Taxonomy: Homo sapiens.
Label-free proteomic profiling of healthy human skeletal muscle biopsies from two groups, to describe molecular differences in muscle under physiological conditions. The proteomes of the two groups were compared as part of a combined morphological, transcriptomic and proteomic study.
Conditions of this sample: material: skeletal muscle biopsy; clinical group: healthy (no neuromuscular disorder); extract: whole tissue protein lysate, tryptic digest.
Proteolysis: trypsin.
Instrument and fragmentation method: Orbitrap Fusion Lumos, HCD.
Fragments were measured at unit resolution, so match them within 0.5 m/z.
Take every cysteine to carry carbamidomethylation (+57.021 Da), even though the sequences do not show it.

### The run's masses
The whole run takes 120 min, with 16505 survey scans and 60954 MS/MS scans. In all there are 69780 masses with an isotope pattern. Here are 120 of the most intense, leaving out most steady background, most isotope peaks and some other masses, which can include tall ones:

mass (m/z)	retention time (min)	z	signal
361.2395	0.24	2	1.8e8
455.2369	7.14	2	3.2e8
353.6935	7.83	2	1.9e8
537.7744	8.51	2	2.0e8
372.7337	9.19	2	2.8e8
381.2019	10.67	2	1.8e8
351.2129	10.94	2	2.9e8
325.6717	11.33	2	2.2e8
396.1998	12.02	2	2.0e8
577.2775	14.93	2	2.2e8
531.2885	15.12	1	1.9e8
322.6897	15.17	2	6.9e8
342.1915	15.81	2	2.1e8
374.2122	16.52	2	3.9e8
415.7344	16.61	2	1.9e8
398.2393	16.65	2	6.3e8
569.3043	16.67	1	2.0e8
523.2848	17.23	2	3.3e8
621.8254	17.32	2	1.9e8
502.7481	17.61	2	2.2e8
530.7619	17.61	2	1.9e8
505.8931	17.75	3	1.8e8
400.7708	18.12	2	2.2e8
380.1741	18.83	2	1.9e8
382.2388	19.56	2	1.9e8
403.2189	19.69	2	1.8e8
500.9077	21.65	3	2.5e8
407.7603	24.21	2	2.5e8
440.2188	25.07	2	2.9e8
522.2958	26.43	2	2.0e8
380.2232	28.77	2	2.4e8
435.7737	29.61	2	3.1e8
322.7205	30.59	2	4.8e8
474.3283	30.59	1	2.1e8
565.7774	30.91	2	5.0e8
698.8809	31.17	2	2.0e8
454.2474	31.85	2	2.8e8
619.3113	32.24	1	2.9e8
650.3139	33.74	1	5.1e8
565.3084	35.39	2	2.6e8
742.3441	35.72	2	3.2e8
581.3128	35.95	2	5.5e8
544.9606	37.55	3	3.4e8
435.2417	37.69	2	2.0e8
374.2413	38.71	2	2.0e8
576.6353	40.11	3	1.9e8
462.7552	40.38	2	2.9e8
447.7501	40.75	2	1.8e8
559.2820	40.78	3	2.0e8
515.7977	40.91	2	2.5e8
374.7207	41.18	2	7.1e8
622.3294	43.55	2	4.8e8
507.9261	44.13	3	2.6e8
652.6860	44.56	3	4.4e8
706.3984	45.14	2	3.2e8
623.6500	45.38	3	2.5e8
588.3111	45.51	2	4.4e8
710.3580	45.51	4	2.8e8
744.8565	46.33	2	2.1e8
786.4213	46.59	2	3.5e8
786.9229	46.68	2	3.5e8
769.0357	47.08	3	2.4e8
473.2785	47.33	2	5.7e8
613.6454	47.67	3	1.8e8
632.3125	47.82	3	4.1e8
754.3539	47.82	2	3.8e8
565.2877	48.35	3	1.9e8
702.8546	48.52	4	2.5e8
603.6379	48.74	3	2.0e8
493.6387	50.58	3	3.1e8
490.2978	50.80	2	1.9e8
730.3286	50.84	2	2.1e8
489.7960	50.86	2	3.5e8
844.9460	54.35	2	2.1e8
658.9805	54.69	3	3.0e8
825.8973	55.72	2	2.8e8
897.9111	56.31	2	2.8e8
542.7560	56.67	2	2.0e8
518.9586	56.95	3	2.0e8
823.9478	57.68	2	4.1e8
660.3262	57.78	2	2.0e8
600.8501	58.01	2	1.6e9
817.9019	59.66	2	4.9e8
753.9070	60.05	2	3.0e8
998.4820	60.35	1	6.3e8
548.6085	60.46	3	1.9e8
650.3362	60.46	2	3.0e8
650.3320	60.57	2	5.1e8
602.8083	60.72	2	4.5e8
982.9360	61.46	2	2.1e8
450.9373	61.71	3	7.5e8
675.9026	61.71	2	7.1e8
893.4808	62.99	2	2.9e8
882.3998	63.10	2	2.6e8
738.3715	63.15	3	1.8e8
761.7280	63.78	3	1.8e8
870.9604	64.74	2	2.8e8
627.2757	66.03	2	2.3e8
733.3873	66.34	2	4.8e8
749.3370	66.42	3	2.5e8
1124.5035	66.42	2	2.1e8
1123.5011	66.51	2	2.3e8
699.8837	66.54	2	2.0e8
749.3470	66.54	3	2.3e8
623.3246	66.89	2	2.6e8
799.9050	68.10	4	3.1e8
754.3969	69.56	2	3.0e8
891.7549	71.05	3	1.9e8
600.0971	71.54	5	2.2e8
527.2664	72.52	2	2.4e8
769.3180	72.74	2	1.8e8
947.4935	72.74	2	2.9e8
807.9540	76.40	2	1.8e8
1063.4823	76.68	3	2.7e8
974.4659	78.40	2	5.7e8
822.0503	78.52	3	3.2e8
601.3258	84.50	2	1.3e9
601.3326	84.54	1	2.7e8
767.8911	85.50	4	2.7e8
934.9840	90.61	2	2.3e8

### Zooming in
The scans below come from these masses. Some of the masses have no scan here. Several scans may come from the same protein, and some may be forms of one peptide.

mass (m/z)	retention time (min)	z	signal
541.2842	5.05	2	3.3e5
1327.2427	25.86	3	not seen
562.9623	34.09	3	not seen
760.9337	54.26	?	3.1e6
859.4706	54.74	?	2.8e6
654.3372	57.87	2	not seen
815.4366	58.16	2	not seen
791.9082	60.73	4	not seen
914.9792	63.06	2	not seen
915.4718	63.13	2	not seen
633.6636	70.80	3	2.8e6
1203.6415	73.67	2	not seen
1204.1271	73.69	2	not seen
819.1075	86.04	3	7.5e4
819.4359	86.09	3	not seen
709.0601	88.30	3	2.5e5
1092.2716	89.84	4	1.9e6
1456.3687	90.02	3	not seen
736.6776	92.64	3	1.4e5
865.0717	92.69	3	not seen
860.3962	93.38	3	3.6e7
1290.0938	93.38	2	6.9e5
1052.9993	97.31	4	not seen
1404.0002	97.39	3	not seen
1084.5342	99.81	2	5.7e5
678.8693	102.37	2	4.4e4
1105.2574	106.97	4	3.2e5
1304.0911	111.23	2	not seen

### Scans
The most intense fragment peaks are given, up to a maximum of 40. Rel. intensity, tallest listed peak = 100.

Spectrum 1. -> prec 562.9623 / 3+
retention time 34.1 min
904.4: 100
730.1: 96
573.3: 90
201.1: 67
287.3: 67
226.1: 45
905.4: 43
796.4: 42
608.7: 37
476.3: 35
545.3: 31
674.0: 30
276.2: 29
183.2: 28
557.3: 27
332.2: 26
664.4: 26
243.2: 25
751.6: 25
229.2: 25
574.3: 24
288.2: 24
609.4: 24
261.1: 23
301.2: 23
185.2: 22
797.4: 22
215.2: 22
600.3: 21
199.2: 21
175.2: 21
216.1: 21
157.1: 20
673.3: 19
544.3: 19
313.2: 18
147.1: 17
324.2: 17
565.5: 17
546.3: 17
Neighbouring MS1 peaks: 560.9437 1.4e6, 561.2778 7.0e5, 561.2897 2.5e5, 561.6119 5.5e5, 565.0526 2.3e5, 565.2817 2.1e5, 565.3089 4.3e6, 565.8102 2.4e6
Putative peptide: EVLESPKPSFPAETR (0.99)
Ion assignments:
904.4: 100 "y8"
730.1: 96 "y13++"
573.3: 90 "y5"
201.1: 67 "a2"
287.3: 67 "y5++"
226.1: 45 "none"
905.4: 43 "y8 M+1"
796.4: 42 "none"
608.7: 37 "y11++"
476.3: 35 "y4"
545.3: 31 "none"
674.0: 30 "none"
276.2: 29 "y2"
183.2: 28 "none"
557.3: 27 "none"
332.2: 26 "none"
664.4: 26 "y12-H2O++"
243.2: 25 "none"
751.6: 25 "none"
229.2: 25 "b2"
574.3: 24 "y5 M+1"
288.2: 24 "none"
609.4: 24 "none"
261.1: 23 "none"
301.2: 23 "none"
185.2: 22 "none"
797.4: 22 "none"
215.2: 22 "none"
600.3: 21 "none"
199.2: 21 "none"
175.2: 21 "y1"
216.1: 21 "none"
157.1: 20 "y1-H2O"
673.3: 19 "y12++"
544.3: 19 "none"
313.2: 18 "none"
147.1: 17 "none"
324.2: 17 "b3-H2O"
565.5: 17 "y10++"
546.3: 17 "none"

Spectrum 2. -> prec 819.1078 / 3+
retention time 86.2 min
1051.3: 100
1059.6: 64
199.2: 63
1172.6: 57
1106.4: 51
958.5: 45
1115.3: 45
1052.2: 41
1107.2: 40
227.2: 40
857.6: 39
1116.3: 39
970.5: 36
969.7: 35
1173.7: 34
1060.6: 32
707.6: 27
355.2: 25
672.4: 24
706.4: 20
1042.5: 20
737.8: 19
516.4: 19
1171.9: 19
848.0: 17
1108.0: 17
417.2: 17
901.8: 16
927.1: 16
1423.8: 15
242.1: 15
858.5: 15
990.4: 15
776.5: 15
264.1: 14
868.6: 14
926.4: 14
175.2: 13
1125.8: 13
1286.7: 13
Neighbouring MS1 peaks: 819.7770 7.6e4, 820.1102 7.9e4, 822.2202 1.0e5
Putative peptide: LLQYSDALEHLLTTGQGVVLER (0.99)
Ion assignments:
1051.3: 100 "y19++"
1059.6: 64 "y10"
199.2: 63 "a2"
1172.6: 57 "y11"
1106.4: 51 "none"
958.5: 45 "y9"
1115.3: 45 "y20++"
1052.2: 41 "none"
1107.2: 40 "none"
227.2: 40 "b2"
857.6: 39 "y8"
1116.3: 39 "none"
970.5: 36 "b18++"
969.7: 35 "y18++"
1173.7: 34 "y11 M+1"
1060.6: 32 "y10 M+1"
707.6: 27 "none"
355.2: 25 "b3"
672.4: 24 "y6"
706.4: 20 "none"
1042.5: 20 "y10-NH3 or y19-NH3++"
737.8: 19 "none"
516.4: 19 "y4"
1171.9: 19 "y21++"
848.0: 17 "none"
1108.0: 17 "none"
417.2: 17 "y3"
901.8: 16 "none"
927.1: 16 "none"
1423.8: 15 "none"
242.1: 15 "none"
858.5: 15 "y8 M+1"
990.4: 15 "none"
776.5: 15 "y14++"
264.1: 14 "none"
868.6: 14 "y16++"
926.4: 14 "y17++"
175.2: 13 "y1"
1125.8: 13 "none"
1286.7: 13 "none"

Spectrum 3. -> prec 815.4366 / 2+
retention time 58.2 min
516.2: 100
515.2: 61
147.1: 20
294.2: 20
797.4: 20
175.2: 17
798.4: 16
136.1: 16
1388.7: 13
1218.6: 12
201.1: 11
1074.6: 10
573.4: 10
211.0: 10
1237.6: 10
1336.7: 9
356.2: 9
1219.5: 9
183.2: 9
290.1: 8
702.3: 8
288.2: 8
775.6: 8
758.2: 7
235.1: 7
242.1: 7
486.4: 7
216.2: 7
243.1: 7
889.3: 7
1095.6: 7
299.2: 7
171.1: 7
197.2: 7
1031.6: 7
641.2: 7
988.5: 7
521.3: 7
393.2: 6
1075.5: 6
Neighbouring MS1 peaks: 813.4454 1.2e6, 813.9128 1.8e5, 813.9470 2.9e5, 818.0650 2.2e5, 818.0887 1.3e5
Putative peptide: KLGLTEVDSMYVFK (0.90)
Ion assignments:
516.2: 100 "none"
515.2: 61 "none"
147.1: 20 "y1"
294.2: 20 "y2"
797.4: 20 "none"
175.2: 17 "none"
798.4: 16 "none"
136.1: 16 "imm Y"
1388.7: 13 "y12"
1218.6: 12 "y10"
201.1: 11 "none"
1074.6: 10 "b10"
573.4: 10 "none"
211.0: 10 "none"
1237.6: 10 "b11"
1336.7: 9 "b12"
356.2: 9 "none"
1219.5: 9 "y10 M+1"
183.2: 9 "none"
290.1: 8 "none"
702.3: 8 "none"
288.2: 8 "none"
775.6: 8 "none"
758.2: 7 "none"
235.1: 7 "none"
242.1: 7 "b2"
486.4: 7 "none"
216.2: 7 "none"
243.1: 7 "none"
889.3: 7 "y7"
1095.6: 7 "none"
299.2: 7 "b3"
171.1: 7 "none"
197.2: 7 "none"
1031.6: 7 "none"
641.2: 7 "none"
988.5: 7 "y8"
521.3: 7 "none"
393.2: 6 "y3"
1075.5: 6 "b10 M+1"

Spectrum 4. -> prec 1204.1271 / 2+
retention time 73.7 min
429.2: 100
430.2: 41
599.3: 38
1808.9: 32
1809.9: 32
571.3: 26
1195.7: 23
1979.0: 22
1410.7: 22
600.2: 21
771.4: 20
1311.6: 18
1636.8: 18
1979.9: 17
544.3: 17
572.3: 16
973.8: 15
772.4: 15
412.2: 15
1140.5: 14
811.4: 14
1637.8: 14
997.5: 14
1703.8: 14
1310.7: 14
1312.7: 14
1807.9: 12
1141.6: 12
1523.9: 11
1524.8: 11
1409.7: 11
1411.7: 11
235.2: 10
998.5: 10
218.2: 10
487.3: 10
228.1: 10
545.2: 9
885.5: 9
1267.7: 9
Putative peptide: YALNHPDTVEGLVLIN[Deamidated]IDPNAK (0.45) or YALNHPDTVEGLVLINIDPN[Deamidated]AK (0.20)
Positional isomers that this scan does not fully resolve.
Ion assignments, taking the likeliest candidate:
429.2: 100 "y4"
430.2: 41 "none"
599.3: 38 "b5"
1808.9: 32 "y17"
1809.9: 32 "y17 M+1"
571.3: 26 "a5"
1195.7: 23 "none"
1979.0: 22 "b18"
1410.7: 22 "none"
600.2: 21 "none"
771.4: 20 "none"
1311.6: 18 "none"
1636.8: 18 "none"
1979.9: 17 "b18 M+1"
544.3: 17 "y5"
572.3: 16 "none"
973.8: 15 "y18++"
772.4: 15 "y7"
412.2: 15 "y4-NH3"
1140.5: 14 "b10"
811.4: 14 "b7"
1637.8: 14 "none"
997.5: 14 "none"
1703.8: 14 "none"
1310.7: 14 "b12"
1312.7: 14 "none"
1807.9: 12 "none"
1141.6: 12 "b10 M+1"
1523.9: 11 "none"
1524.8: 11 "none"
1409.7: 11 "b13"
1411.7: 11 "none"
235.2: 10 "b2"
998.5: 10 "y9"
218.2: 10 "y2"
487.3: 10 "none"
228.1: 10 "none"
545.2: 9 "none"
885.5: 9 "y8"
1267.7: 9 "y12"

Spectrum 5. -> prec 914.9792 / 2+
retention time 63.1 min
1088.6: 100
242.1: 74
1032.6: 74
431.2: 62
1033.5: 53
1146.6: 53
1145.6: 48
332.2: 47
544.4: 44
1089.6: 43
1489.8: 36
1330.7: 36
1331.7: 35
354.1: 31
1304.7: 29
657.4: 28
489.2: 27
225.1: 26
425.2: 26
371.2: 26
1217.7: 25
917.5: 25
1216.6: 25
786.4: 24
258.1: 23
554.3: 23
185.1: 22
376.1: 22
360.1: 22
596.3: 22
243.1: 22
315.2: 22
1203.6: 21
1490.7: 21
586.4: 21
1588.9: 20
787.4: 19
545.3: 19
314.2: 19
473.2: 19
Putative peptide: LQEQNAIDMEIIVNAK (0.99)
Ion assignments:
1088.6: 100 "none"
242.1: 74 "b2"
1032.6: 74 "y9"
431.2: 62 "y4"
1033.5: 53 "y9 M+1"
1146.6: 53 "none"
1145.6: 48 "y10"
332.2: 47 "y3"
544.4: 44 "y5"
1089.6: 43 "none"
1489.8: 36 "none"
1330.7: 36 "y12"
1331.7: 35 "y12 M+1"
354.1: 31 "b3-NH3"
1304.7: 29 "none"
657.4: 28 "y6"
489.2: 27 "none"
225.1: 26 "b2-NH3"
425.2: 26 "none"
371.2: 26 "b3"
1217.7: 25 "none"
917.5: 25 "y8"
1216.6: 25 "y11"
786.4: 24 "y7"
258.1: 23 "none"
554.3: 23 "none"
185.1: 22 "none"
376.1: 22 "none"
360.1: 22 "none"
596.3: 22 "b5-NH3"
243.1: 22 "none"
315.2: 22 "y3-NH3"
1203.6: 21 "none"
1490.7: 21 "none"
586.4: 21 "none"
1588.9: 20 "none"
787.4: 19 "none"
545.3: 19 "y5 M+1"
314.2: 19 "y3-H2O"
473.2: 19 "none"

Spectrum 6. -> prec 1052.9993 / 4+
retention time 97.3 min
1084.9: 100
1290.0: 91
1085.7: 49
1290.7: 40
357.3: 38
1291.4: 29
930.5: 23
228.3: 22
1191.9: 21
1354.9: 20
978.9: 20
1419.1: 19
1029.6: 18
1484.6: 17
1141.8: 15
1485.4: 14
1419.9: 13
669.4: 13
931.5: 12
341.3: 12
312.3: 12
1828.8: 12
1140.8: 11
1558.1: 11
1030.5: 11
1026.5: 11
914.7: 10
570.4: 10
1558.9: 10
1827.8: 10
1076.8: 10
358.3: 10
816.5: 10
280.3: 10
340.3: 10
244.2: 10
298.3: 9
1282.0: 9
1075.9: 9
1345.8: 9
Putative peptide: LNEIDFYEAFMEEPVTIPDKPNSEEEIVNFVEEHR (0.99)
Ion assignments:
1084.9: 100 "y18++"
1290.0: 91 "y22++"
1085.7: 49 "none"
1290.7: 40 "none"
357.3: 38 "b3"
1291.4: 29 "none"
930.5: 23 "y7"
228.3: 22 "b2"
1191.9: 21 "y20++ or b20++"
1354.9: 20 "none"
978.9: 20 "y16++"
1419.1: 19 "y24++"
1029.6: 18 "y8"
1484.6: 17 "y25++"
1141.8: 15 "none"
1485.4: 14 "none"
1419.9: 13 "none"
669.4: 13 "y5"
931.5: 12 "y7 M+1"
341.3: 12 "none"
312.3: 12 "y2"
1828.8: 12 "none"
1140.8: 11 "none"
1558.1: 11 "y26++"
1030.5: 11 "y8 M+1"
1026.5: 11 "none"
914.7: 10 "y15++ or b15++"
570.4: 10 "y4"
1558.9: 10 "none"
1827.8: 10 "b15 or y15"
1076.8: 10 "none"
358.3: 10 "b3 M+1"
816.5: 10 "y6"
280.3: 10 "none"
340.3: 10 "b3-NH3"
244.2: 10 "none"
298.3: 9 "none"
1282.0: 9 "none"
1075.9: 9 "none"
1345.8: 9 "none"

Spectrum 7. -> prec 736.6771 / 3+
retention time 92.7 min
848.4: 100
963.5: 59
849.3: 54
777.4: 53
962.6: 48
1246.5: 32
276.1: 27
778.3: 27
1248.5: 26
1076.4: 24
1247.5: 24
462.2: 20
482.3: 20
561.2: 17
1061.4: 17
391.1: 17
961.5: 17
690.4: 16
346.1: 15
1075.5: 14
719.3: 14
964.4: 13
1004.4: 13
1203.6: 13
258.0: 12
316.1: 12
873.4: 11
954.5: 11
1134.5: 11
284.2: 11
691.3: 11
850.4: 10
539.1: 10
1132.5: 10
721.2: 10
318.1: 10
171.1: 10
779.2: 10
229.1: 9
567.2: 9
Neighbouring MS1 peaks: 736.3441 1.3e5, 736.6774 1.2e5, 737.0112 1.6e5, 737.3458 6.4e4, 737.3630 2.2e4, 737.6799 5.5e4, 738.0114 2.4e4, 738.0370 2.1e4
Putative peptide: none found

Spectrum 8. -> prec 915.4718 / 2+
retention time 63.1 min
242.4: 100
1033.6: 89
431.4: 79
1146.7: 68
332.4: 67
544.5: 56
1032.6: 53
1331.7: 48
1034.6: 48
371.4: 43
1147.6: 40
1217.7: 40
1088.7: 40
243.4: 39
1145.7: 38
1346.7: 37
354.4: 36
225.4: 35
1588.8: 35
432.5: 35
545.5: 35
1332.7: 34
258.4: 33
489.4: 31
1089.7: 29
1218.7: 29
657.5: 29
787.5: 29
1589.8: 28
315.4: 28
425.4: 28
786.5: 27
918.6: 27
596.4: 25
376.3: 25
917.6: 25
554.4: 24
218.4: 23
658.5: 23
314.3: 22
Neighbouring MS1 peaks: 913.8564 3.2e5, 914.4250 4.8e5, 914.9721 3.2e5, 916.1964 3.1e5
Putative peptide: LQEQN[Deamidated]AIDMEIIVNAK (0.35)
Ion assignments:
242.4: 100 "b2"
1033.6: 89 "none"
431.4: 79 "y4"
1146.7: 68 "none"
332.4: 67 "y3"
544.5: 56 "y5"
1032.6: 53 "y9"
1331.7: 48 "y12"
1034.6: 48 "none"
371.4: 43 "b3"
1147.6: 40 "none"
1217.7: 40 "none"
1088.7: 40 "none"
243.4: 39 "none"
1145.7: 38 "y10"
1346.7: 37 "none"
354.4: 36 "b3-NH3"
225.4: 35 "b2-NH3"
1588.8: 35 "y14"
432.5: 35 "none"
545.5: 35 "none"
1332.7: 34 "y12 M+1"
258.4: 33 "none"
489.4: 31 "none"
1089.7: 29 "none"
1218.7: 29 "none"
657.5: 29 "y6 or a6"
787.5: 29 "none"
1589.8: 28 "y14 M+1"
315.4: 28 "y3-NH3"
425.4: 28 "none"
786.5: 27 "y7"
918.6: 27 "none"
596.4: 25 "b5-H2O"
376.3: 25 "none"
917.6: 25 "y8"
554.4: 24 "none"
218.4: 23 "y2"
658.5: 23 "none"
314.3: 22 "y3-H2O"

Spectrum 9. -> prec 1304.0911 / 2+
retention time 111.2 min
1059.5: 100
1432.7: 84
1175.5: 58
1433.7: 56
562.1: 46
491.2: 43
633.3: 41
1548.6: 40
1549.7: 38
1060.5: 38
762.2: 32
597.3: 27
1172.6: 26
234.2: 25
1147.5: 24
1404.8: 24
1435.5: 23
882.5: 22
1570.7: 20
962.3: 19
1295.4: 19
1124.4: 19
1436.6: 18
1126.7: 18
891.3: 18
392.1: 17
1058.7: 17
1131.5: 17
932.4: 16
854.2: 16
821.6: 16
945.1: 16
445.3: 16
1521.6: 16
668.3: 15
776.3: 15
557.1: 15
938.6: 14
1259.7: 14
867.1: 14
Putative peptide: [Formyl]-AFEDAAEEFHPYIPFFATFDSK (0.90)
Ion assignments:
1059.5: 100 "y9"
1432.7: 84 "y12"
1175.5: 58 "b10"
1433.7: 56 "y12 M+1"
562.1: 46 "b5"
491.2: 43 "b4"
633.3: 41 "b6"
1548.6: 40 "b13"
1549.7: 38 "b13 M+1"
1060.5: 38 "y9 M+1"
762.2: 32 "b7"
597.3: 27 "y5"
1172.6: 26 "y10"
234.2: 25 "y2"
1147.5: 24 "a10"
1404.8: 24 "none"
1435.5: 23 "b12"
882.5: 22 "none"
1570.7: 20 "none"
962.3: 19 "y8"
1295.4: 19 "none"
1124.4: 19 "none"
1436.6: 18 "b12 M+1"
1126.7: 18 "none"
891.3: 18 "b8"
392.1: 17 "none"
1058.7: 17 "none"
1131.5: 17 "none"
932.4: 16 "none"
854.2: 16 "none"
821.6: 16 "none"
945.1: 16 "none"
445.3: 16 "none"
1521.6: 16 "none"
668.3: 15 "y6"
776.3: 15 "none"
557.1: 15 "none"
938.6: 14 "none"
1259.7: 14 "none"
867.1: 14 "none"

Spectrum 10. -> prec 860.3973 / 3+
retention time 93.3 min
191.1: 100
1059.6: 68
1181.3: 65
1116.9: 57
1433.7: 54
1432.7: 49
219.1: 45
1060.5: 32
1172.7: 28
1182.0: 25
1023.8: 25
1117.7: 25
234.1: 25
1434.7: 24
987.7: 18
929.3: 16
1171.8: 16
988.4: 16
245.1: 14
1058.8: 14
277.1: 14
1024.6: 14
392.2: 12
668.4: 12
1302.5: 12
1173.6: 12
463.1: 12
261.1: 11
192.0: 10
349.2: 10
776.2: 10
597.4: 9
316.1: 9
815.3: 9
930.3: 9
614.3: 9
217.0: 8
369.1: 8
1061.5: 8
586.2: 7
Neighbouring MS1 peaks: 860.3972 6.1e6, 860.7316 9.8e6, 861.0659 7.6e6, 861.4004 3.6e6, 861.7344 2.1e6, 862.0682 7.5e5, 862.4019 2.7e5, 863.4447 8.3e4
Against scan 9, the neutral mass is about 28.00 Da lighter. The peaks in common include that scan's y2, y5, y6, y10 and y12. Shifted by that mass: that scan's b4 to 463.1.
Putative peptide: AFEDAAEEFHPYIPFFATFDSK (0.99)
Ion assignments:
191.1: 100 "a2"
1059.6: 68 "none"
1181.3: 65 "y20++"
1116.9: 57 "y19++"
1433.7: 54 "y12 M+1"
1432.7: 49 "y12"
219.1: 45 "b2"
1060.5: 32 "none"
1172.7: 28 "y10"
1182.0: 25 "none"
1023.8: 25 "y17++"
1117.7: 25 "none"
234.1: 25 "y2"
1434.7: 24 "none"
987.7: 18 "none"
929.3: 16 "none"
1171.8: 16 "none"
988.4: 16 "none"
245.1: 14 "none"
1058.8: 14 "y18++"
277.1: 14 "none"
1024.6: 14 "none"
392.2: 12 "none"
668.4: 12 "y6"
1302.5: 12 "none"
1173.6: 12 "none"
463.1: 12 "b4"
261.1: 11 "none"
192.0: 10 "none"
349.2: 10 "y3"
776.2: 10 "none"
597.4: 9 "y5"
316.1: 9 "none"
815.3: 9 "y7"
930.3: 9 "none"
614.3: 9 "none"
217.0: 8 "y2-NH3"
369.1: 8 "none"
1061.5: 8 "none"
586.2: 7 "none"

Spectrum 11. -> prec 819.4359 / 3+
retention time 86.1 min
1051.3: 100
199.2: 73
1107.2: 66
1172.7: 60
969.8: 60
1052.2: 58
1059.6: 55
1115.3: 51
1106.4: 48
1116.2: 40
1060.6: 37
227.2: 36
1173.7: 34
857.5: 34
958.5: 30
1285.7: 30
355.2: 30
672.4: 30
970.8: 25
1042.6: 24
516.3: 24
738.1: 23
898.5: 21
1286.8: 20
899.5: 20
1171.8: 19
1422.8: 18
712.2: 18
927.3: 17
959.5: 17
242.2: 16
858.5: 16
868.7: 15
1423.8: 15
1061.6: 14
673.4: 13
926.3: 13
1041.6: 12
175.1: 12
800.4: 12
Putative peptide: LLQYSDALEHLLTTGQGVVLER selected as M+1 (0.35) or LLQ[Deamidated]YSDALEHLLTTGQGVVLER (0.10)
The 1 Da shift has two readings: isotope or deamidation.
Ion assignments, taking the likeliest candidate:
1051.3: 100 "y19++"
199.2: 73 "a2"
1107.2: 66 "none"
1172.7: 60 "y11"
969.8: 60 "y18++"
1052.2: 58 "none"
1059.6: 55 "y10"
1115.3: 51 "y20++"
1106.4: 48 "none"
1116.2: 40 "none"
1060.6: 37 "y10 M+1"
227.2: 36 "b2"
1173.7: 34 "y11 M+1"
857.5: 34 "y8"
958.5: 30 "y9"
1285.7: 30 "y12"
355.2: 30 "b3"
672.4: 30 "y6"
970.8: 25 "none"
1042.6: 24 "none"
516.3: 24 "y4"
738.1: 23 "y20-H2O+++ or y20-NH3+++"
898.5: 21 "none"
1286.8: 20 "y12 M+1"
899.5: 20 "none"
1171.8: 19 "y21++"
1422.8: 18 "y13"
712.2: 18 "y13++"
927.3: 17 "none"
959.5: 17 "y9 M+1"
242.2: 16 "none"
858.5: 16 "y8 M+1"
868.7: 15 "y16++"
1423.8: 15 "y13 M+1"
1061.6: 14 "none"
673.4: 13 "y6 M+1"
926.3: 13 "y17++"
1041.6: 12 "y10-H2O"
175.1: 12 "y1"
800.4: 12 "y7"

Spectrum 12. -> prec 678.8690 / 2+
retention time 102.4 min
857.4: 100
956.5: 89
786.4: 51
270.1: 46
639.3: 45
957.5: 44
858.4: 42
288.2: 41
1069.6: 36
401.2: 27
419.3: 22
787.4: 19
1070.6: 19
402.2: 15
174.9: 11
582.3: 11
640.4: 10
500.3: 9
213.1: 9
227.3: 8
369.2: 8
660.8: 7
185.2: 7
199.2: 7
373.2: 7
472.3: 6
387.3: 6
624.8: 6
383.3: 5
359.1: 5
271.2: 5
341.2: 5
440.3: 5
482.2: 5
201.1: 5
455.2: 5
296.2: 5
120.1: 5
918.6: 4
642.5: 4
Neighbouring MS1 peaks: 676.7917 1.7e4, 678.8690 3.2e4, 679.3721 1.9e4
Putative peptide: SSIIVAFGYPFR (0.99)
Ion assignments:
857.4: 100 "y7"
956.5: 89 "y8"
786.4: 51 "y6"
270.1: 46 "b3-H2O"
639.3: 45 "y5"
957.5: 44 "y8 M+1"
858.4: 42 "y7 M+1"
288.2: 41 "b3"
1069.6: 36 "y9"
401.2: 27 "b4"
419.3: 22 "y3"
787.4: 19 "y6 M+1"
1070.6: 19 "y9 M+1"
402.2: 15 "none"
174.9: 11 "b2 or y1"
582.3: 11 "y4"
640.4: 10 "y5 M+1"
500.3: 9 "b5"
213.1: 9 "none"
227.3: 8 "none"
369.2: 8 "none"
660.8: 7 "none"
185.2: 7 "none"
199.2: 7 "none"
373.2: 7 "a4"
472.3: 6 "a5"
387.3: 6 "none"
624.8: 6 "none"
383.3: 5 "b4-H2O"
359.1: 5 "none"
271.2: 5 "none"
341.2: 5 "none"
440.3: 5 "none"
482.2: 5 "b5-H2O"
201.1: 5 "none"
455.2: 5 "none"
296.2: 5 "none"
120.1: 5 "imm F"
918.6: 4 "none"
642.5: 4 "none"

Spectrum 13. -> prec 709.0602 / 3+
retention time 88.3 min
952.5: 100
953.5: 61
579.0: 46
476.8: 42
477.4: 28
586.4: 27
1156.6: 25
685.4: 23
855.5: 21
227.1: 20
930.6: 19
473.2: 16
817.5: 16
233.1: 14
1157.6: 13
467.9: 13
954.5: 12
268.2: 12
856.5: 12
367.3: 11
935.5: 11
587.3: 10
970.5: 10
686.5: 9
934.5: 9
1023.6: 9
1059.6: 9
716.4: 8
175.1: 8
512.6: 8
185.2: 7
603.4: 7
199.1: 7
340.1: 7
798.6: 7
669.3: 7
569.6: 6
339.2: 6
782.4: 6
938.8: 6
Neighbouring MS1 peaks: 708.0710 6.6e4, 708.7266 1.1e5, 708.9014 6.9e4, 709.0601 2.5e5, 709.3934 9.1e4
Putative peptide: LALQQDLTSMAPGLVIQAVR selected as M+1 (0.25) or LALQQ[Deamidated]DLTSMAPGLVIQAVR (0.20) or LALQ[Deamidated]QDLTSMAPGLVIQAVR (0.15)
Ion assignments, taking the likeliest candidate:
952.5: 100 "y9"
953.5: 61 "y9 M+1"
579.0: 46 "none"
476.8: 42 "y9++"
477.4: 28 "none"
586.4: 27 "y5"
1156.6: 25 "none"
685.4: 23 "y6"
855.5: 21 "y8"
227.1: 20 "none"
930.6: 19 "none"
473.2: 16 "y4"
817.5: 16 "b16-H2O++"
233.1: 14 "none"
1157.6: 13 "none"
467.9: 13 "none"
954.5: 12 "none"
268.2: 12 "none"
856.5: 12 "y8 M+1"
367.3: 11 "none"
935.5: 11 "y9-NH3"
587.3: 10 "y5 M+1"
970.5: 10 "b9 or y18++"
686.5: 9 "y6 M+1"
934.5: 9 "y9-H2O"
1023.6: 9 "y10"
1059.6: 9 "none"
716.4: 8 "none"
175.1: 8 "y1"
512.6: 8 "y10++"
185.2: 7 "b2"
603.4: 7 "none"
199.1: 7 "none"
340.1: 7 "none"
798.6: 7 "y7"
669.3: 7 "b6"
569.6: 6 "none"
339.2: 6 "none"
782.4: 6 "b7"
938.8: 6 "none"

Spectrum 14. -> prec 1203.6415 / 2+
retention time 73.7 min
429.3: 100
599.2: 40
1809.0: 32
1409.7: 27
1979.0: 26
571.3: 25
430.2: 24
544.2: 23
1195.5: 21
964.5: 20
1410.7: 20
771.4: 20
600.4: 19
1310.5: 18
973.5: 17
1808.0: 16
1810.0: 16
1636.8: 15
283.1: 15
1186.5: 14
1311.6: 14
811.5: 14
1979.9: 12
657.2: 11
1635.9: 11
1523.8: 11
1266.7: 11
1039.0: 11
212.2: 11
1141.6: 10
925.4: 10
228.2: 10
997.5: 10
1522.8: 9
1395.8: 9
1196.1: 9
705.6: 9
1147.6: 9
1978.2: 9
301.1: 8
Putative peptide: YALNHPDTVEGLVLINIDPNAK (0.99)
Ion assignments:
429.3: 100 "y4"
599.2: 40 "b5"
1809.0: 32 "none"
1409.7: 27 "b13"
1979.0: 26 "none"
571.3: 25 "a5"
430.2: 24 "y4 M+1"
544.2: 23 "y5"
1195.5: 21 "prec-NH3++"
964.5: 20 "none"
1410.7: 20 "b13 M+1"
771.4: 20 "y7"
600.4: 19 "b5 M+1"
1310.5: 18 "b12"
973.5: 17 "y18++"
1808.0: 16 "y17"
1810.0: 16 "none"
1636.8: 15 "none"
283.1: 15 "none"
1186.5: 14 "none"
1311.6: 14 "b12 M+1"
811.5: 14 "b7"
1979.9: 12 "none"
657.2: 11 "y6"
1635.9: 11 "b15"
1523.8: 11 "none"
1266.7: 11 "y12"
1039.0: 11 "none"
212.2: 11 "none"
1141.6: 10 "none"
925.4: 10 "none"
228.2: 10 "none"
997.5: 10 "y9"
1522.8: 9 "b14"
1395.8: 9 "y13"
1196.1: 9 "none"
705.6: 9 "b13++"
1147.6: 9 "none"
1978.2: 9 "b18"
301.1: 8 "none"

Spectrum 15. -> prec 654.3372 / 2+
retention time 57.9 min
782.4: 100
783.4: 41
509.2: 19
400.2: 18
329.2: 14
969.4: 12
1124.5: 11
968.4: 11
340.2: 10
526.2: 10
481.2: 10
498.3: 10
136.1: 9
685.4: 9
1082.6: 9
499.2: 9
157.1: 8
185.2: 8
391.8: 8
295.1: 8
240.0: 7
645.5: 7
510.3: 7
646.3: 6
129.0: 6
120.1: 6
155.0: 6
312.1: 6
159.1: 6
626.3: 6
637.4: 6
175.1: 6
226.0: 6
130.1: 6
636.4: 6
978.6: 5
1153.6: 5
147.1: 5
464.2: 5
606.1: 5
Putative peptide: GPANWPWVAPGR (0.99)
Ion assignments:
782.4: 100 "y7"
783.4: 41 "y7 M+1"
509.2: 19 "b5-NH3"
400.2: 18 "y4"
329.2: 14 "y3"
969.4: 12 "none"
1124.5: 11 "none"
968.4: 11 "y8"
340.2: 10 "b4"
526.2: 10 "b5"
481.2: 10 "none"
498.3: 10 "a5"
136.1: 9 "none"
685.4: 9 "y6"
1082.6: 9 "y9"
499.2: 9 "none"
157.1: 8 "y1-H2O"
185.2: 8 "none"
391.8: 8 "y7++"
295.1: 8 "none"
240.0: 7 "none"
645.5: 7 "prec-H2O++"
510.3: 7 "b5-NH3 M+1"
646.3: 6 "none"
129.0: 6 "none"
120.1: 6 "none"
155.0: 6 "b2"
312.1: 6 "none"
159.1: 6 "imm W"
626.3: 6 "none"
637.4: 6 "none"
175.1: 6 "y1"
226.0: 6 "b3"
130.1: 6 "none"
636.4: 6 "none"
978.6: 5 "none"
1153.6: 5 "y10"
147.1: 5 "none"
464.2: 5 "none"
606.1: 5 "b6-NH3"

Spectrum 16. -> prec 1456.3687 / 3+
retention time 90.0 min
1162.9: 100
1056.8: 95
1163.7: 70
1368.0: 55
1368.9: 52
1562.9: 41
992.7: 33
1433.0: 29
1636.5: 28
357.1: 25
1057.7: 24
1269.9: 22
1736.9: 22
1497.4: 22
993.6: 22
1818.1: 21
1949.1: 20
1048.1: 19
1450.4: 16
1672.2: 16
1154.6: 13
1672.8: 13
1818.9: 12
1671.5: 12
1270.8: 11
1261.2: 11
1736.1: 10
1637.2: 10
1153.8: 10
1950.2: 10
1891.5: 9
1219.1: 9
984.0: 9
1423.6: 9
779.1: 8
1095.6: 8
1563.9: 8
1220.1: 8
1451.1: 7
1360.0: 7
Putative peptide: LNEIDFYEAFMEEPVTIPDKPNSEEEIVN[Deamidated]FVEEHRR selected as M+1 (0.50) or LNEIDFYEAFMEEPVTIPDKPN[Deamidated]SEEEIVNFVEEHRR selected as M+1 (0.40)
Ion assignments, taking the likeliest candidate:
1162.9: 100 "y19++"
1056.8: 95 "y17++"
1163.7: 70 "none"
1368.0: 55 "y23++"
1368.9: 52 "none"
1562.9: 41 "y26++"
992.7: 33 "y25-H2O+++ or y16++"
1433.0: 29 "y24++"
1636.5: 28 "y27++"
357.1: 25 "b3"
1057.7: 24 "none"
1269.9: 22 "y21++"
1736.9: 22 "none"
1497.4: 22 "y25++"
993.6: 22 "none"
1818.1: 21 "y30++"
1949.1: 20 "y32++"
1048.1: 19 "none"
1450.4: 16 "prec-H2O+++"
1672.2: 16 "y28++"
1154.6: 13 "none"
1672.8: 13 "none"
1818.9: 12 "none"
1671.5: 12 "none"
1270.8: 11 "none"
1261.2: 11 "y21-H2O++ or y31+++"
1736.1: 10 "y29++"
1637.2: 10 "none"
1153.8: 10 "none"
1950.2: 10 "none"
1891.5: 9 "y31++"
1219.1: 9 "none"
984.0: 9 "none"
1423.6: 9 "none"
779.1: 8 "none"
1095.6: 8 "b9"
1563.9: 8 "none"
1220.1: 8 "none"
1451.1: 7 "none"
1360.0: 7 "y23-NH3++"

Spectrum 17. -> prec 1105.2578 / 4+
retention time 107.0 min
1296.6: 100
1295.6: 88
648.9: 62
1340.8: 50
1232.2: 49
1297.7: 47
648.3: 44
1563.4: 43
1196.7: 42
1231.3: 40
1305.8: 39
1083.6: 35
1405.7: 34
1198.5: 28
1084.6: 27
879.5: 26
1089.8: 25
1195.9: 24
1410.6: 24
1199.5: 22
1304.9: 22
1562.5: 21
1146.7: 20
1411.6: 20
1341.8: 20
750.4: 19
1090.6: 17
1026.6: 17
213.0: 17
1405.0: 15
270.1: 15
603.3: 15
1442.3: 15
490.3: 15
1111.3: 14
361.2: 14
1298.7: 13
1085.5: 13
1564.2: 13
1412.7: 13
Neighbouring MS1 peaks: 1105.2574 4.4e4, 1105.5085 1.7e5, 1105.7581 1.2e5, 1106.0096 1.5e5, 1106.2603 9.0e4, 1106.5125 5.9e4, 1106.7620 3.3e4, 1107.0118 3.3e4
Putative peptide: LKPESMYETWEDDMDGIHIVAFAEEADPDGFEFLETLK (0.90)
Ion assignments:
1296.6: 100 "none"
1295.6: 88 "y11"
648.9: 62 "none"
1340.8: 50 "none"
1232.2: 49 "none"
1297.7: 47 "none"
648.3: 44 "y11++"
1563.4: 43 "none"
1196.7: 42 "none"
1231.3: 40 "b21++"
1305.8: 39 "none"
1083.6: 35 "y9"
1405.7: 34 "none"
1198.5: 28 "y10"
1084.6: 27 "y9 M+1"
879.5: 26 "y7"
1089.8: 25 "b18++"
1195.9: 24 "b20++"
1410.6: 24 "y12"
1199.5: 22 "y10 M+1"
1304.9: 22 "none"
1562.5: 21 "b27++"
1146.7: 20 "none"
1411.6: 20 "y12 M+1"
1341.8: 20 "none"
750.4: 19 "y6"
1090.6: 17 "none"
1026.6: 17 "y8"
213.0: 17 "none"
1405.0: 15 "b24++"
270.1: 15 "none"
603.3: 15 "y5"
1442.3: 15 "none"
490.3: 15 "y4"
1111.3: 14 "none"
361.2: 14 "y3"
1298.7: 13 "none"
1085.5: 13 "none"
1564.2: 13 "none"
1412.7: 13 "none"

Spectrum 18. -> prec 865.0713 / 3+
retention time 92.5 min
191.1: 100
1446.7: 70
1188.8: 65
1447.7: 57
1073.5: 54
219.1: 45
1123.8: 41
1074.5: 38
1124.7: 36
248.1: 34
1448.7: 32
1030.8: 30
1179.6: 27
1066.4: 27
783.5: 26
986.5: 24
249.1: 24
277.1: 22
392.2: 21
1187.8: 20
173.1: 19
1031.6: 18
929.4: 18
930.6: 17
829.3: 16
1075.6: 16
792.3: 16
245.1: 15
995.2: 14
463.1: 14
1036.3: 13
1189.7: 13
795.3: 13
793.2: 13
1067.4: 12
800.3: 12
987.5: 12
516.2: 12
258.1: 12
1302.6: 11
Putative peptide: unidentified

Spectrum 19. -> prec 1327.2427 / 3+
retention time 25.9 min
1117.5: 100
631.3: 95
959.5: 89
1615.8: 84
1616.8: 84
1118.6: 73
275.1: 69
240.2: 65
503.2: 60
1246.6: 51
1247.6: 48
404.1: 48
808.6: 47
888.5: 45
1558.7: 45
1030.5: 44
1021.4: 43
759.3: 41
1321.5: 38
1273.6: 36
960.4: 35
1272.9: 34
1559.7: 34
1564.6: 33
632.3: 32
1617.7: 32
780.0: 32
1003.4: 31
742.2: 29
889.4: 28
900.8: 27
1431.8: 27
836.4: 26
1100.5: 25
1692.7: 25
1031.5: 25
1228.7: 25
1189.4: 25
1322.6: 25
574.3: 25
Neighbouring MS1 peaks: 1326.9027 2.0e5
Putative peptide: ETPWHGQGQGQDQDQDQDQGQGPSQESAAEQGAVEKQ selected as M+1 (0.95)
Ion assignments:
1117.5: 100 "y11"
631.3: 95 "y6"
959.5: 89 "y9"
1615.8: 84 "y16"
1616.8: 84 "y16 M+1"
1118.6: 73 "none"
275.1: 69 "y2"
240.2: 65 "none"
503.2: 60 "y4"
1246.6: 51 "y12"
1247.6: 48 "y12 M+1"
404.1: 48 "y3"
808.6: 47 "none"
888.5: 45 "y8"
1558.7: 45 "y15"
1030.5: 44 "y10"
1021.4: 43 "b9"
759.3: 41 "y7"
1321.5: 38 "b12"
1273.6: 36 "none"
960.4: 35 "y9 M+1"
1272.9: 34 "none"
1559.7: 34 "y15 M+1"
1564.6: 33 "b14"
632.3: 32 "y6 M+1"
1617.7: 32 "none"
780.0: 32 "y15++"
1003.4: 31 "b9-H2O"
742.2: 29 "y7-NH3"
889.4: 28 "y8 M+1"
900.8: 27 "y18++"
1431.8: 27 "b26++"
836.4: 26 "b7"
1100.5: 25 "y11-NH3"
1692.7: 25 "b15"
1031.5: 25 "y10 M+1"
1228.7: 25 "y12-H2O"
1189.4: 25 "b11-NH3"
1322.6: 25 "b12 M+1"
574.3: 25 "y5"

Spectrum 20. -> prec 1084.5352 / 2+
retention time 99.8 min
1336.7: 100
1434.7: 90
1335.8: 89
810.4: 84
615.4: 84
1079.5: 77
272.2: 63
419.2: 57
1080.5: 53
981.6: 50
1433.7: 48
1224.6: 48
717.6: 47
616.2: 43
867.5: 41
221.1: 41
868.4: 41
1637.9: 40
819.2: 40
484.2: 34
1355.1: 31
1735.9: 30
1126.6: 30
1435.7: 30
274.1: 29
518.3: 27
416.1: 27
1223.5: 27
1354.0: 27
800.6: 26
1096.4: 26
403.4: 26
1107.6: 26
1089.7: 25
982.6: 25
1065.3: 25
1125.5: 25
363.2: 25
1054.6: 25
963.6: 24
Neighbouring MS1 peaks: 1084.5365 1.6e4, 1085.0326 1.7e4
Putative peptide: TFGGAPGFPLGSPLSS[Phospho]PVFPR (0.85) or TFGGAPGFPLGSPLS[Phospho]SPVFPR (0.10)
Positional isomers that this scan does not fully resolve.
Ion assignments, taking the likeliest candidate:
1336.7: 100 "y12"
1434.7: 90 "none"
1335.8: 89 "y13-H3PO4"
810.4: 84 "none"
615.4: 84 "y5"
1079.5: 77 "y9"
272.2: 63 "y2"
419.2: 57 "y3"
1080.5: 53 "y9 M+1"
981.6: 50 "y9-H3PO4"
1433.7: 48 "y13"
1224.6: 48 "none"
717.6: 47 "y13++"
616.2: 43 "y5 M+1"
867.5: 41 "none"
221.1: 41 "a2"
868.4: 41 "none"
1637.9: 40 "y15"
819.2: 40 "y16-H3PO4++"
484.2: 34 "none"
1355.1: 31 "none"
1735.9: 30 "none"
1126.6: 30 "none"
1435.7: 30 "none"
274.1: 29 "none"
518.3: 27 "y4"
416.1: 27 "b5-H2O"
1223.5: 27 "y11"
1354.0: 27 "none"
800.6: 26 "none"
1096.4: 26 "none"
403.4: 26 "none"
1107.6: 26 "none"
1089.7: 25 "b12"
982.6: 25 "none"
1065.3: 25 "none"
1125.5: 25 "y11-H3PO4"
363.2: 25 "b4"
1054.6: 25 "none"
963.6: 24 "none"

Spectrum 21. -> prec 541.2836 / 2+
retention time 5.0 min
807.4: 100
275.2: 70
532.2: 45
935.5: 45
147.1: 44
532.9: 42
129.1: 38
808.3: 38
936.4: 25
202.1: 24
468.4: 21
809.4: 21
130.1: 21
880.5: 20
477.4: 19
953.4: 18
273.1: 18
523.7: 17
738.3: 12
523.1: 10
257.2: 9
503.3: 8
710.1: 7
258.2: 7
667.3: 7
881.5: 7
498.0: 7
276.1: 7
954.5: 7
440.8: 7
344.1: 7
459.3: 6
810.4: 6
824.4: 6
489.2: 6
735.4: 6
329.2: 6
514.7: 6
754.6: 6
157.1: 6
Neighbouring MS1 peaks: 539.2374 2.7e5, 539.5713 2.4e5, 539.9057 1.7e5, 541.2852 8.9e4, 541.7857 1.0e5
Putative peptide: QELSFSDKK (0.75) or LSPSYGSDKK (0.15)
The fragments do not clearly separate these candidates.
Ion assignments, taking the likeliest candidate:
807.4: 100 "b7"
275.2: 70 "y2"
532.2: 45 "prec-H2O++"
935.5: 45 "b8"
147.1: 44 "y1"
532.9: 42 "none"
129.1: 38 "y1-H2O"
808.3: 38 "b7 M+1"
936.4: 25 "b8 M+1"
202.1: 24 "none"
468.4: 21 "b8++ or y8-H2O++"
809.4: 21 "none"
130.1: 21 "none"
880.5: 20 "none"
477.4: 19 "y8++ or y4"
953.4: 18 "y8"
273.1: 18 "none"
523.7: 17 "none"
738.3: 12 "none"
523.1: 10 "none"
257.2: 9 "y2-H2O"
503.3: 8 "none"
710.1: 7 "none"
258.2: 7 "none"
667.3: 7 "none"
881.5: 7 "none"
498.0: 7 "none"
276.1: 7 "none"
954.5: 7 "y8 M+1"
440.8: 7 "none"
344.1: 7 "none"
459.3: 6 "y4-H2O"
810.4: 6 "none"
824.4: 6 "y7"
489.2: 6 "none"
735.4: 6 "none"
329.2: 6 "none"
514.7: 6 "none"
754.6: 6 "none"
157.1: 6 "none"

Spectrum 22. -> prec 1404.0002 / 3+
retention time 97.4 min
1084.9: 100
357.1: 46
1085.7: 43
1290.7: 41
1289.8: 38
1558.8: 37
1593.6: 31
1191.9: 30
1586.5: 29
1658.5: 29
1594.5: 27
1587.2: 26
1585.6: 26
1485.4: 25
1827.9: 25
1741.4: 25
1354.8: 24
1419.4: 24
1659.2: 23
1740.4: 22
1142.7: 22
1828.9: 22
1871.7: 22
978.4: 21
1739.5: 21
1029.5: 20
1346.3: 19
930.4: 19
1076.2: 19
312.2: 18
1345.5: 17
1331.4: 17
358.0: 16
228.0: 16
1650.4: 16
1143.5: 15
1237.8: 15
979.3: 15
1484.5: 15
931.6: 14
Putative peptide: LNEIDFYEAFMEEPVTIPDKPNSEEEIVNFVEEHR selected as M+1 (0.45) or LNEIDFYEAFMEEPVTIPDKPN[Deamidated]SEEEIVNFVEEHR (0.40)
The 1 Da shift has two readings: isotope or deamidation.
Ion assignments, taking the likeliest candidate:
1084.9: 100 "y18++"
357.1: 46 "b3"
1085.7: 43 "none"
1290.7: 41 "none"
1289.8: 38 "y22++"
1558.8: 37 "none"
1593.6: 31 "y27++"
1191.9: 30 "y20++ or b20++"
1586.5: 29 "none"
1658.5: 29 "none"
1594.5: 27 "none"
1587.2: 26 "none"
1585.6: 26 "none"
1485.4: 25 "none"
1827.9: 25 "y15 or b15"
1741.4: 25 "none"
1354.8: 24 "none"
1419.4: 24 "none"
1659.2: 23 "none"
1740.4: 22 "none"
1142.7: 22 "y9"
1828.9: 22 "none"
1871.7: 22 "none"
978.4: 21 "y16++"
1739.5: 21 "y29++"
1029.5: 20 "y8"
1346.3: 19 "none"
930.4: 19 "y7"
1076.2: 19 "none"
312.2: 18 "y2"
1345.5: 17 "none"
1331.4: 17 "none"
358.0: 16 "none"
228.0: 16 "b2"
1650.4: 16 "none"
1143.5: 15 "y9 M+1"
1237.8: 15 "none"
979.3: 15 "none"
1484.5: 15 "y25++"
931.6: 14 "none"

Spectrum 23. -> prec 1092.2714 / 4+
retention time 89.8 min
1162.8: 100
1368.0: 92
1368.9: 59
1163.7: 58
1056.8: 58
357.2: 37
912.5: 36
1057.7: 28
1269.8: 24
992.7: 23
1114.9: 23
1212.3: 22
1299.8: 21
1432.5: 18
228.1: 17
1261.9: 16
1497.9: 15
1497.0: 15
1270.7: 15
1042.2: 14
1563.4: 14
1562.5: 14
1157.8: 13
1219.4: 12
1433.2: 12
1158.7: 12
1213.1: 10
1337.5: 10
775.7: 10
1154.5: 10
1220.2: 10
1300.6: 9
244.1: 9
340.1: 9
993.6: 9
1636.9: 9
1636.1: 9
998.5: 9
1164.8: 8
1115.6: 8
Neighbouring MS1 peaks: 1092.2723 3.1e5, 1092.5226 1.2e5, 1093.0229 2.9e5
Putative peptide: LNEIDFYEAFMEEPVTIPDKPNSEEEIVNFVEEHRR selected as M+1 (0.50) or LNEIDFYEAFMEEPVTIPDKPNSEEEIVN[Deamidated]FVEEHRR (0.15) or LNEIDFYEAFMEEPVTIPDKPN[Deamidated]SEEEIVNFVEEHRR (0.10)
Ion assignments, taking the likeliest candidate:
1162.8: 100 "y19++"
1368.0: 92 "y23++"
1368.9: 59 "none"
1163.7: 58 "none"
1056.8: 58 "y17++"
357.2: 37 "b3"
912.5: 36 "y23+++"
1057.7: 28 "none"
1269.8: 24 "y21++"
992.7: 23 "none"
1114.9: 23 "y28+++"
1212.3: 22 "y30+++"
1299.8: 21 "none"
1432.5: 18 "y24++"
228.1: 17 "b2"
1261.9: 16 "none"
1497.9: 15 "none"
1497.0: 15 "y25++"
1270.7: 15 "none"
1042.2: 14 "y26+++"
1563.4: 14 "none"
1562.5: 14 "y26++"
1157.8: 13 "y29+++"
1219.4: 12 "y20++"
1433.2: 12 "none"
1158.7: 12 "none"
1213.1: 10 "none"
1337.5: 10 "none"
775.7: 10 "y19+++"
1154.5: 10 "none"
1220.2: 10 "none"
1300.6: 9 "none"
244.1: 9 "none"
340.1: 9 "b3-NH3"
993.6: 9 "none"
1636.9: 9 "none"
1636.1: 9 "y27++"
998.5: 9 "y25+++"
1164.8: 8 "none"
1115.6: 8 "none"

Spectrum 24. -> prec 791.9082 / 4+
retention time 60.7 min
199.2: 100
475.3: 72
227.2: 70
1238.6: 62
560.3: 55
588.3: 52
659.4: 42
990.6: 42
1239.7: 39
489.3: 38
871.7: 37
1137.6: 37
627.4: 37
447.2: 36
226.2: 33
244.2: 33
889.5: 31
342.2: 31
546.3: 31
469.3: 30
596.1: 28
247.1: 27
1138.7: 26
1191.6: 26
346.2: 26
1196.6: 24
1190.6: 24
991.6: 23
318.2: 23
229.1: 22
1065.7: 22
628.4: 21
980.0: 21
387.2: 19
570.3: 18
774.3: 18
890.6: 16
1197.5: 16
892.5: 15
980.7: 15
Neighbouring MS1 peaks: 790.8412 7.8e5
Putative peptide: ILLDQ[Deamidated]GQTHSVETPYGSVTFTVYGTPKPK (0.35) or ILLDQGQ[Deamidated]THSVETPYGSVTFTVYGTPKPK (0.30) or ILLDQGQTHSVETPYGSVTFTVYGTPKPK selected as M+1 (0.15)
Ion assignments, taking the likeliest candidate:
199.2: 100 "a2"
475.3: 72 "none"
227.2: 70 "b2"
1238.6: 62 "y11"
560.3: 55 "none"
588.3: 52 "none"
659.4: 42 "none"
990.6: 42 "y9"
1239.7: 39 "y11 M+1"
489.3: 38 "none"
871.7: 37 "y16++"
1137.6: 37 "y10"
627.4: 37 "y6"
447.2: 36 "none"
226.2: 33 "y2-H2O"
244.2: 33 "y2"
889.5: 31 "y8"
342.2: 31 "none"
546.3: 31 "none"
469.3: 30 "y4"
596.1: 28 "none"
247.1: 27 "none"
1138.7: 26 "none"
1191.6: 26 "none"
346.2: 26 "none"
1196.6: 24 "none"
1190.6: 24 "none"
991.6: 23 "y9 M+1"
318.2: 23 "none"
229.1: 22 "none"
1065.7: 22 "none"
628.4: 21 "none"
980.0: 21 "none"
387.2: 19 "none"
570.3: 18 "y5"
774.3: 18 "none"
890.6: 16 "y8 M+1"
1197.5: 16 "none"
892.5: 15 "none"
980.7: 15 "none"

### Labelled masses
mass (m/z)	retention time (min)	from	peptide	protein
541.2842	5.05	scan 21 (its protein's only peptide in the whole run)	QELSFSDKK (uncertain)	MYO5C, if the peptide is right (rests on one peptide)
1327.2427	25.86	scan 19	ETPWHGQGQGQDQDQDQDQGQGPSQESAAEQGAVEKQ selected as M+1	SYPL2
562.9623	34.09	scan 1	EVLESPKPSFPAETR	STAC3
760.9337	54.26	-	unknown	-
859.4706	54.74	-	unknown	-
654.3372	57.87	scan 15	GPANWPWVAPGR	PROB1
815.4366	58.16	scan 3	KLGLTEVDSMYVFK	CASQ1
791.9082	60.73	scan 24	ILLDQ[Deamidated]GQTHSVETPYGSVTFTVYGTPKPK (only a guess)	NDRG2, if the peptide is right
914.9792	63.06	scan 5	LQEQNAIDMEIIVNAK	UGP2
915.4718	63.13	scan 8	LQEQN[Deamidated]AIDMEIIVNAK (only a guess)	UGP2, if the peptide is right
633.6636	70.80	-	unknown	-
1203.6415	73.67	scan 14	YALNHPDTVEGLVLINIDPNAK	NDRG2
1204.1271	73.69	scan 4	YALNHPDTVEGLVLIN[Deamidated]IDPNAK (only a guess)	NDRG2, if the peptide is right
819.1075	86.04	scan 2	LLQYSDALEHLLTTGQGVVLER	NDUFA10
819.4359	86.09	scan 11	LLQYSDALEHLLTTGQGVVLER selected as M+1 (only a guess)	NDUFA10, if the peptide is right
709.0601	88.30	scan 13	LALQQDLTSMAPGLVIQAVR selected as M+1 (only a guess)	ERLIN2, if the peptide is right
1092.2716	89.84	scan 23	LNEIDFYEAFMEEPVTIPDKPNSEEEIVNFVEEHRR selected as M+1 (uncertain)	CASQ1, if the peptide is right
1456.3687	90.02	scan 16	LNEIDFYEAFMEEPVTIPDKPNSEEEIVN[Deamidated]FVEEHRR selected as M+1 (uncertain)	CASQ1
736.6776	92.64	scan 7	unknown	-
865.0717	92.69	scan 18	unknown	-
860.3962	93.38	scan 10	AFEDAAEEFHPYIPFFATFDSK	CASQ1
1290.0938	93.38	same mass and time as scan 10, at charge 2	AFEDAAEEFHPYIPFFATFDSK	CASQ1
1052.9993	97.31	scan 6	LNEIDFYEAFMEEPVTIPDKPNSEEEIVNFVEEHR	CASQ1
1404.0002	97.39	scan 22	LNEIDFYEAFMEEPVTIPDKPNSEEEIVNFVEEHR selected as M+1 (uncertain)	CASQ1
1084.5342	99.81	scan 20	TFGGAPGFPLGSPLSS[Phospho]PVFPR (site uncertain)	DES
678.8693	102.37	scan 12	SSIIVAFGYPFR	SYPL2
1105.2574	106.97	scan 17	LKPESMYETWEDDMDGIHIVAFAEEADPDGFEFLETLK	CASQ1
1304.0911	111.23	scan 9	[Formyl]-AFEDAAEEFHPYIPFFATFDSK	CASQ1

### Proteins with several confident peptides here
- Scans 3, 6, 9, 10, 16, 17 and 22: 5 peptides of Calsequestrin-1 (CASQ1, P31415). These scans cover residues 120-133, 196-217, 226-261 and 267-304 of its 396 residues. Scan 23 may belong here too.
- Scans 12 and 19: 2 peptides of Synaptophysin-like protein 2 (SYPL2, Q5VXT5). These scans cover residues 74-85 and 236-272 of its 272 residues.